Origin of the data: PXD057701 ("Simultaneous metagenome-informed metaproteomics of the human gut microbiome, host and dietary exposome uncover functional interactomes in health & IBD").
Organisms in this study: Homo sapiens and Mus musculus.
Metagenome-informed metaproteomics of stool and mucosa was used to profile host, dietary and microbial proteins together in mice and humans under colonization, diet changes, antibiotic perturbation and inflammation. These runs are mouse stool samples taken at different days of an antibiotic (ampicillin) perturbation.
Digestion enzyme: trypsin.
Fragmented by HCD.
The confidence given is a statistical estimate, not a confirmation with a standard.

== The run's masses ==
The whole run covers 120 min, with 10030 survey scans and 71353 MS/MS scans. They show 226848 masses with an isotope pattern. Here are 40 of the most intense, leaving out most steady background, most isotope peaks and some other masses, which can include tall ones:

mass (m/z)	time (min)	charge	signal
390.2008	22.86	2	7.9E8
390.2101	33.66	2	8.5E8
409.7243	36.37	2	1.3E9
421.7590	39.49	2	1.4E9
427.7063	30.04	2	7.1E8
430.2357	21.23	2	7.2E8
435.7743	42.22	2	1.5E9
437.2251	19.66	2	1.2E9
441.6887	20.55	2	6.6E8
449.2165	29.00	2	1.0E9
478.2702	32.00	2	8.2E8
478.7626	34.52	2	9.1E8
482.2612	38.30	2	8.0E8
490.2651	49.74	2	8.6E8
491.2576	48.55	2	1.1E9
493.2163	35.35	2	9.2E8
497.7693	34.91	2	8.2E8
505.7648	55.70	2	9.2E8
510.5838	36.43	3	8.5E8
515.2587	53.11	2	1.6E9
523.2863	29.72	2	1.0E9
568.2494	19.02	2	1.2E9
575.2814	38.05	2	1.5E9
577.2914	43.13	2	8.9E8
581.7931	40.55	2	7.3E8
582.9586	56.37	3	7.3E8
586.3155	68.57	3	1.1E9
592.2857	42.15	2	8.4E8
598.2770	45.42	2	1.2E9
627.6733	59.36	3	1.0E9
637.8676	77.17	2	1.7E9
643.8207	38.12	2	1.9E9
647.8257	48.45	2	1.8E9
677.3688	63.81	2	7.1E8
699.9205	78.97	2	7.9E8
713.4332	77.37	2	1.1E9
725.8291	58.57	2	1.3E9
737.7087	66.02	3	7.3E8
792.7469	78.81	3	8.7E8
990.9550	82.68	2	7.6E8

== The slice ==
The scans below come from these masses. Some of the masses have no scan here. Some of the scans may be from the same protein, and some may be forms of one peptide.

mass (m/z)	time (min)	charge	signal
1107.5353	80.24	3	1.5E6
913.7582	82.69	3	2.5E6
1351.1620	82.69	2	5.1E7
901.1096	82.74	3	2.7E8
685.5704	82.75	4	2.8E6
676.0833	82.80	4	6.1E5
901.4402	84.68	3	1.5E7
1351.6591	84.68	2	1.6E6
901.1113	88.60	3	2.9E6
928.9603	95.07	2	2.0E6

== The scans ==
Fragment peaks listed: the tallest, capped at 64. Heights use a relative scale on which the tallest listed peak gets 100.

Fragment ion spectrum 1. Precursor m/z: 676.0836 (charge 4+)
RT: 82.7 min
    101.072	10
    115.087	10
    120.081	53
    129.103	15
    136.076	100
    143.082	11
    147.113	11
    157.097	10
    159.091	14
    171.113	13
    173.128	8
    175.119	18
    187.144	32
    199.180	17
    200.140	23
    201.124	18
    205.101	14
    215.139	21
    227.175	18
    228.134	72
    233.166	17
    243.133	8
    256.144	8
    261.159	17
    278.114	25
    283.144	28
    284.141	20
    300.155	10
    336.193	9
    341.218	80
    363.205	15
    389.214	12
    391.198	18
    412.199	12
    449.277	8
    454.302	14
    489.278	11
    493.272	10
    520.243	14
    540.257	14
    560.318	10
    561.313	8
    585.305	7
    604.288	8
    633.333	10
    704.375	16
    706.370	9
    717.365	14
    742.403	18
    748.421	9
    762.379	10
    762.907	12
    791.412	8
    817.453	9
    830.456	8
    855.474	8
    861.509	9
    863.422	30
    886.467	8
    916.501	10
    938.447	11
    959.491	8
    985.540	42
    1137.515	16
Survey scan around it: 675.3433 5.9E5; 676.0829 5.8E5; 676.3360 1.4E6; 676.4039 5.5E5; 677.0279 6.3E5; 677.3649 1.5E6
What it could be: {"FLLYTNENPDNYQLITSDASNIR": "high"}
From: Pancreatic triacylglycerol lipase (Pnlip, Q6P8U6, Mus musculus)
Fragment assignments: 101.072 (imm(Q)); 120.081 (imm(F)); 136.076 (imm(Y)); 175.119 (y1); 233.166 (a2); 261.159 (b2); 489.278 (y4); 560.318 (y5); 762.379 (y7); 863.422 (y8); 959.491 (y9-NH3)
Probably mixed in: GGYILPWQQPALNTNLSR [z=3] - 278.114 (b3); 391.198 (b4); 817.453 (y7); 985.540 (y9)

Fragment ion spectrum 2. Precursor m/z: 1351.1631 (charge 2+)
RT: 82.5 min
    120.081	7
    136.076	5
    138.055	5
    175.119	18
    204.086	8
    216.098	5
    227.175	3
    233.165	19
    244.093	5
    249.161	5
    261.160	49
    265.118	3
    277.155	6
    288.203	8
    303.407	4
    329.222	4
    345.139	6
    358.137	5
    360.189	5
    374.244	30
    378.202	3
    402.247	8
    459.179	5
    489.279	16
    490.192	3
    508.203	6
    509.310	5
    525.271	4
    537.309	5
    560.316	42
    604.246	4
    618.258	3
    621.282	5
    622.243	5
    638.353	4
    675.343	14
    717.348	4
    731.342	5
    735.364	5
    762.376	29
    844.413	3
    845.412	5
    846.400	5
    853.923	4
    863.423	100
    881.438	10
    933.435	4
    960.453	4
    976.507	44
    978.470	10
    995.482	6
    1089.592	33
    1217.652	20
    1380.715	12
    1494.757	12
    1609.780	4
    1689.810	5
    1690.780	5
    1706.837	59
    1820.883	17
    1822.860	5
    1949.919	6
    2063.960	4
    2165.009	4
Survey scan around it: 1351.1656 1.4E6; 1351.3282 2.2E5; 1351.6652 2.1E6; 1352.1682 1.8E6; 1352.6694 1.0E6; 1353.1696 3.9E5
Same neutral mass as scan 1, at another charge and at about the same time. Recurring here: scan 1's b2, y1, y4, y5, y7 and y8.
What it could be: {"FLLYTNENPDNYQLITSDASNIR": "very high"}
From: Pancreatic triacylglycerol lipase (Pnlip, Q6P8U6, Mus musculus)
Fragment assignments: 120.081 (imm(F)); 136.076 (imm(Y)); 175.119 (y1); 216.098 (internal TN); 227.175 (internal LL); 233.165 (a2); 244.093 (internal NE); 249.161 (internal LY-CO); 261.160 (b2); 265.118 (internal YT); 277.155 (internal LY); 288.203 (y2); 345.139 (internal TNE); 358.137 (internal NEN); 374.244 (b3); 378.202 (internal LYT); 402.247 (y3); 489.279 (y4); 490.192 (internal PDNY); 508.203 (internal YTNE); 509.310 (a4); 537.309 (b4); 560.316 (y5); 638.353 (b5); 675.343 (y6); 731.342 (internal PDNYQL); 762.376 (y7); 845.412 (y8-H2O); 846.400 (y8-NH3); 853.923 (y15++); 863.423 (y8); 881.438 (b7); 976.507 (y9); 995.482 (b8); 1089.592 (y10); 1217.652 (y11); 1380.715 (y12); 1494.757 (y13); 1609.780 (y14); 1689.810 (y15-NH3); 1706.837 (y15); 1820.883 (y16); 1949.919 (y17); 2063.960 (y18); 2165.009 (y19)

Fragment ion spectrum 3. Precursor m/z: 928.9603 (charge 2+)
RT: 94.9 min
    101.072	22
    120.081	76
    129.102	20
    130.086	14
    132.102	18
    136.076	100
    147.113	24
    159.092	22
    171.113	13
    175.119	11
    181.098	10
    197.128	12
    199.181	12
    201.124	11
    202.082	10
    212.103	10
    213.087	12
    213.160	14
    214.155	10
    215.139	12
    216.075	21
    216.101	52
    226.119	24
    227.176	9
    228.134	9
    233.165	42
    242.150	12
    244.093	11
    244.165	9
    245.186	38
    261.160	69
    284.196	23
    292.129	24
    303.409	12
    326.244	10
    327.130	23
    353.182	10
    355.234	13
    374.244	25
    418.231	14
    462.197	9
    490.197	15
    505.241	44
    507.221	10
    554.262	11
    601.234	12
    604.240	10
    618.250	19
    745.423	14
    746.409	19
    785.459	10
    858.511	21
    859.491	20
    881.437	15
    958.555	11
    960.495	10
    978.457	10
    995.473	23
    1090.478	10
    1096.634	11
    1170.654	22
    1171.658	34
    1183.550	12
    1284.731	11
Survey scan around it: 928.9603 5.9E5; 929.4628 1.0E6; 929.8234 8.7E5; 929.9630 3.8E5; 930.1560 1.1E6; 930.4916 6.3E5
Against scan 2, the neutral mass is about 844.41 Da lighter. The peaks in common include scan 2's b2, b3, b7 and b8. Moved by the same mass: that scan's y9 to 132.102 (y1 here), y10 to 245.186 (y2 here).
What it could be: {"FLLYTNENPDNYQLI": "high"}
From: Pancreatic triacylglycerol lipase (Pnlip, Q6P8U6, Mus musculus)
Fragment assignments: 101.072 (imm(Q)); 120.081 (imm(F)); 132.102 (y1); 136.076 (imm(Y)); 227.176 (y2-H2O); 233.165 (a2); 245.186 (y2); 261.160 (b2); 327.130 (internal NPD); 355.234 (y3-H2O); 374.244 (b3); 490.197 (internal PDNY); 618.250 (internal PDNYQ); 881.437 (b7); 978.457 (b8-NH3); 995.473 (b8)

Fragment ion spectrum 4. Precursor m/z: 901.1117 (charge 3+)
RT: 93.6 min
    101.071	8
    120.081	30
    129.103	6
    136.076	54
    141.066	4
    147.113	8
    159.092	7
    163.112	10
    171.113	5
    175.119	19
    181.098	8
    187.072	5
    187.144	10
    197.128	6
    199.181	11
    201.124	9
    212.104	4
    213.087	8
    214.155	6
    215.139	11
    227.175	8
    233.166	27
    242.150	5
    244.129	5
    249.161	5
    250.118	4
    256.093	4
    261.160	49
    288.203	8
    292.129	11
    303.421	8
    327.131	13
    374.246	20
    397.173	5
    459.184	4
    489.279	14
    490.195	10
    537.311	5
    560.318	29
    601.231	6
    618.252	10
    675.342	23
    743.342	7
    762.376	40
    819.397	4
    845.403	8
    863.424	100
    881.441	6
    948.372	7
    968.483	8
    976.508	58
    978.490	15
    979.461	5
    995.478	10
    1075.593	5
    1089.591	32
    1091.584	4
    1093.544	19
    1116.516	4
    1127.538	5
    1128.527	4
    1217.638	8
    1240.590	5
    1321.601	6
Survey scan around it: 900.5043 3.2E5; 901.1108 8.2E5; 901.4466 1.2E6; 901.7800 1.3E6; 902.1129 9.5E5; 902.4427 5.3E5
The same neutral mass as scan 2, at another charge, but 11 min later. Shared peaks include that scan's y2, y4, y5, y6, y7, y8, y9 and y10.
What it could be: {"FLLYTNENPDNYQLITSDASNIR": "very high"}
From: Pancreatic triacylglycerol lipase (Pnlip, Q6P8U6, Mus musculus)
Fragment assignments: 101.071 (imm(Q)); 120.081 (imm(F)); 136.076 (imm(Y)); 175.119 (y1); 187.072 (internal DA); 187.144 (internal IT-CO); 197.128 (internal IT-H2O); 199.181 (internal LL-CO); 212.104 (internal NP); 213.087 (internal PD); 214.155 (internal QL-CO); 215.139 (internal IT); 227.175 (internal LL); 233.166 (a2); 242.150 (internal QL); 261.160 (b2); 288.203 (y2); 292.129 (internal YQ); 327.131 (internal NPD); 374.246 (b3); 459.184 (internal TNEN); 489.279 (y4); 490.195 (internal PDNY); 537.311 (b4); 560.318 (y5); 618.252 (internal PDNYQ); 675.342 (y6); 762.376 (y7); 863.424 (y8); 881.441 (b7); 976.508 (y9); 995.478 (b8); 1089.591 (y10); 1321.601 (b11)

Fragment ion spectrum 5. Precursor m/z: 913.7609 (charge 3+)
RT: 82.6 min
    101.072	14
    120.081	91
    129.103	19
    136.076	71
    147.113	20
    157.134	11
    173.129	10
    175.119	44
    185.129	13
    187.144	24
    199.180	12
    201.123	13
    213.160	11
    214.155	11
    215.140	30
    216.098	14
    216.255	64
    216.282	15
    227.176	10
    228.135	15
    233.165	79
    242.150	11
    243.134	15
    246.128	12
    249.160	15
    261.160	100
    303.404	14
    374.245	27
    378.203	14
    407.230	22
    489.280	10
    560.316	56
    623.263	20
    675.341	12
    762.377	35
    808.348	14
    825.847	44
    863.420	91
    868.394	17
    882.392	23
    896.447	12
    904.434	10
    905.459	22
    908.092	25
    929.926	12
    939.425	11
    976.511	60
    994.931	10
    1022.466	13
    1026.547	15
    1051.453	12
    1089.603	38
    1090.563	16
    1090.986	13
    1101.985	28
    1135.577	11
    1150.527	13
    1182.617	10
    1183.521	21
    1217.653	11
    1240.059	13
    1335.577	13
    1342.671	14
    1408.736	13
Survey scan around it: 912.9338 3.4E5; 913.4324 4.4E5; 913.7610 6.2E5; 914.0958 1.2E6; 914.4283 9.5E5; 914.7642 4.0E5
Compared with scan 4, this peptide measures about 37.95 Da heavier. The peaks in common include that scan's y1, y4, y5, y6, y7, y8, y9 and y10.
What it could be: {"FLLYTNENPDNYQLITSDASNIR with a calcium ion in place of two protons (+37.947 Da) (unlocalised)": "high"}
From: Pancreatic triacylglycerol lipase (Pnlip, Q6P8U6, Mus musculus)
Fragment assignments: 101.072 (imm(Q)); 120.081 (imm(F)); 136.076 (imm(Y)); 175.119 (y1); 187.144 (internal IT-CO); 199.180 (internal LL-CO); 214.155 (internal QL-CO); 215.140 (internal IT); 216.098 (internal TN); 227.176 (internal LL); 228.135 (internal NI); 233.165 (a2); 242.150 (internal QL); 261.160 (b2); 374.245 (b3); 378.203 (internal LYT); 489.280 (y4); 560.316 (y5); 675.341 (y6); 762.377 (y7); 863.420 (y8); 908.092 (p-NH3+++); 929.926 (y16++); 976.511 (y9); 1051.453 (y18++); 1089.603 (y10); 1101.985 (y19++); 1183.521 (y20++); 1217.653 (y11); 1240.059 (y21++)

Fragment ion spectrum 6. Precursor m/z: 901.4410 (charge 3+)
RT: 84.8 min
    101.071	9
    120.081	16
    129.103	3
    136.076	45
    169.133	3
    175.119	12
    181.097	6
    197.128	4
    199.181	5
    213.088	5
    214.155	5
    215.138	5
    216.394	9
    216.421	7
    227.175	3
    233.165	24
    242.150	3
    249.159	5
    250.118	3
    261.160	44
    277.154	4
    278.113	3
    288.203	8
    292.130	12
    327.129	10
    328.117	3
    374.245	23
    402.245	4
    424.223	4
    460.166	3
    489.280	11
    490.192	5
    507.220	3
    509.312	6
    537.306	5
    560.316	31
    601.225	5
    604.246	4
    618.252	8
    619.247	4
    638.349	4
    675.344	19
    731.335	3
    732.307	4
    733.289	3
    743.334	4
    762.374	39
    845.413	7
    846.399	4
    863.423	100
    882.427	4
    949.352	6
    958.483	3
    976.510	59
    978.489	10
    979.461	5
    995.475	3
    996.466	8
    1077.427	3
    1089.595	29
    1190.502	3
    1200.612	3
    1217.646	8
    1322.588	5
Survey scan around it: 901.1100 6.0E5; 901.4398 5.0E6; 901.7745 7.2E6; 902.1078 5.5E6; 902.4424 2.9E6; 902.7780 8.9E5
Against scan 4, this peptide measures about 0.99 Da heavier. Recurring here: that scan's y2, y4, y5, y6, y7, y8, y9 and y10. Moved by the same mass: that scan's b7 to 882.427, b8 to 996.466, b11 to 1322.588.
What it could be: {"FLLYTN(deam)ENPDNYQLITSDASNIR": "high", "FLLYTNEN(deam)PDNYQLITSDASNIR": "very low"}
Same sequence; the site is what is uncertain.
From: Pancreatic triacylglycerol lipase (Pnlip, Q6P8U6, Mus musculus)
Fragment assignments under the best match: 101.071 (imm(Q)); 120.081 (imm(F)); 136.076 (imm(Y)); 175.119 (y1); 197.128 (internal IT-H2O); 199.181 (internal LL-CO); 213.088 (internal PD); 214.155 (internal QL-CO); 215.138 (internal IT); 227.175 (internal LL); 233.165 (a2); 242.150 (internal QL); 249.159 (internal LY-CO); 250.118 (internal NY-CO); 261.160 (b2); 277.154 (internal LY); 278.113 (internal NY); 288.203 (y2); 292.130 (internal YQ); 327.129 (internal NPD); 374.245 (b3); 402.245 (y3); 460.166 (internal TN(deam)EN); 489.280 (y4); 490.192 (internal PDNY); 509.312 (a4); 537.306 (b4); 560.316 (y5); 618.252 (internal PDNYQ); 638.349 (b5); 675.344 (y6); 731.335 (internal PDNYQL); 762.374 (y7); 845.413 (y8-H2O); 846.399 (y8-NH3); 863.423 (y8); 882.427 (b7); 976.510 (y9); 996.466 (b8); 1089.595 (y10); 1200.612 (y11-NH3); 1217.646 (y11); 1322.588 (b11)

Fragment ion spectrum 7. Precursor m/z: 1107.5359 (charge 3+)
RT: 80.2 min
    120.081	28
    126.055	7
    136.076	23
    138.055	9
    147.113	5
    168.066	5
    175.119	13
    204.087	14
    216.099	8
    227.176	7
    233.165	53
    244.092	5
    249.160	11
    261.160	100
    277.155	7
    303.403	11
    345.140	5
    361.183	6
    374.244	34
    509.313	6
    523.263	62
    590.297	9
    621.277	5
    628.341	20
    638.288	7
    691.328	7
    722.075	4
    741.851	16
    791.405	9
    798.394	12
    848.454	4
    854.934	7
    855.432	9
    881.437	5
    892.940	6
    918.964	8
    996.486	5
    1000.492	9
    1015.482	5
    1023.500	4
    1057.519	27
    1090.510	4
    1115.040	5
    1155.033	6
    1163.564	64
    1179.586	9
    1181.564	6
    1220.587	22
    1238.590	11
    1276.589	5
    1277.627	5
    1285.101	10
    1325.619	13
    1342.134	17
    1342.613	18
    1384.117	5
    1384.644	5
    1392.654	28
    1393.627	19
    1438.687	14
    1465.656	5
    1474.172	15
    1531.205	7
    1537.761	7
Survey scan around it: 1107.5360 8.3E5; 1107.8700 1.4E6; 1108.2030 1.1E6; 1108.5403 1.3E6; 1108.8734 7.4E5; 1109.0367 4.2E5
Against scan 6, the neutral mass is about 618.28 Da heavier. Shared peaks include that scan's b2, b3 and y1.
What it could be: {"FLLYTNENPDNYQLITSDASNIRN(deam)SNFR": "high"}
From: Pancreatic triacylglycerol lipase (Pnlip, Q6P8U6, Mus musculus)
Fragment assignments: 120.081 (imm(F)); 136.076 (imm(Y)); 175.119 (y1); 216.099 (internal TN); 227.176 (internal LL); 233.165 (a2); 244.092 (internal NE); 249.160 (internal LY-CO); 261.160 (b2); 277.155 (internal LY); 345.140 (internal TNE); 374.244 (b3); 523.263 (y4); 590.297 (y10++); 638.288 (y5); 691.328 (y12++); 741.851 (y13++); 798.394 (y14++); 854.934 (y15++); 855.432 (y15++ M+1); 881.437 (b7); 918.964 (y16++); 1000.492 (y17++); 1057.519 (y18++); 1115.040 (y19++); 1163.564 (y20++); 1179.586 (y10); 1220.587 (y21++); 1285.101 (y22++); 1392.654 (y24++); 1465.656 (y13-NH3); 1474.172 (y25++)

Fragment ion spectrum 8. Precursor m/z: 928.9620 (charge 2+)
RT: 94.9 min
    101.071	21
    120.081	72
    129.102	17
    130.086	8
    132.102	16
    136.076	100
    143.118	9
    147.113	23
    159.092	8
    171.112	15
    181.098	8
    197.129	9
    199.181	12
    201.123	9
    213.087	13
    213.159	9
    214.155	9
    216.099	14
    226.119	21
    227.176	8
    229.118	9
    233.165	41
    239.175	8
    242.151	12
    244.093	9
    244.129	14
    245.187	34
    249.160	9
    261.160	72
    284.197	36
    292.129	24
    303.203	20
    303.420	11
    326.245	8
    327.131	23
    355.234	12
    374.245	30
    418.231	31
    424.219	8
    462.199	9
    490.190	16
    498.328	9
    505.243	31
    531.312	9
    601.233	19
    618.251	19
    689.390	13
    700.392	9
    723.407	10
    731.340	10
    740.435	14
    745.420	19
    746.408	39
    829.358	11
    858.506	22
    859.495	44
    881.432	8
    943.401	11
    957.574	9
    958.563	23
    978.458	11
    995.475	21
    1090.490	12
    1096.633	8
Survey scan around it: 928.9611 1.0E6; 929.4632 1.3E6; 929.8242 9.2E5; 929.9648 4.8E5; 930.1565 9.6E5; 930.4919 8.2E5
The same precursor as scan 3 and at about the same time. Shared peaks include that scan's b2, b3, b7, b8, y1 and y2.
What it could be: {"FLLYTNENPDNYQLI": "high"}
From: Pancreatic triacylglycerol lipase (Pnlip, Q6P8U6, Mus musculus)
Fragment assignments: 101.071 (imm(Q)); 120.081 (imm(F)); 132.102 (y1); 136.076 (imm(Y)); 227.176 (y2-H2O); 233.165 (a2); 245.187 (y2); 261.160 (b2); 327.131 (internal NPD); 355.234 (y3-H2O); 374.245 (b3); 490.190 (internal PDNY); 618.251 (internal PDNYQ); 731.340 (internal PDNYQL); 881.432 (b7); 978.458 (b8-NH3); 995.475 (b8)

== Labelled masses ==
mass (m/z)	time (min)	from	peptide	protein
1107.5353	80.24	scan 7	FLLYTNENPDNYQLITSDASNIRN(deam)SNFR	Pnlip
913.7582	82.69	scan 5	FLLYTNENPDNYQLITSDASNIR, carrying a calcium ion in place of two protons (+37.947 Da) at an undetermined site	Pnlip
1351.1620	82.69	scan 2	FLLYTNENPDNYQLITSDASNIR	Pnlip
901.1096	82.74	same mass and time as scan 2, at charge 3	FLLYTNENPDNYQLITSDASNIR	Pnlip
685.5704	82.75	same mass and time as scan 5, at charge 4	FLLYTNENPDNYQLITSDASNIR, carrying a calcium ion in place of two protons (+37.947 Da) at an undetermined site	Pnlip
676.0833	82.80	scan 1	FLLYTNENPDNYQLITSDASNIR	Pnlip
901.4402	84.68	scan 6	FLLYTN(deam)ENPDNYQLITSDASNIR (site uncertain)	Pnlip
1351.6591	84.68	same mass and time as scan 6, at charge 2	FLLYTN(deam)ENPDNYQLITSDASNIR (site uncertain)	Pnlip
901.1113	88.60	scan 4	FLLYTNENPDNYQLITSDASNIR	Pnlip
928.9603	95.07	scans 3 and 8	FLLYTNENPDNYQLI	Pnlip

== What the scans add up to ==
- Scans 1, 2, 3, 4, 5, 6, 7 and 8: 3 peptides of Pancreatic triacylglycerol lipase (Pnlip, Q6P8U6, Mus musculus). These scans cover residues 55-82 of its 465 residues.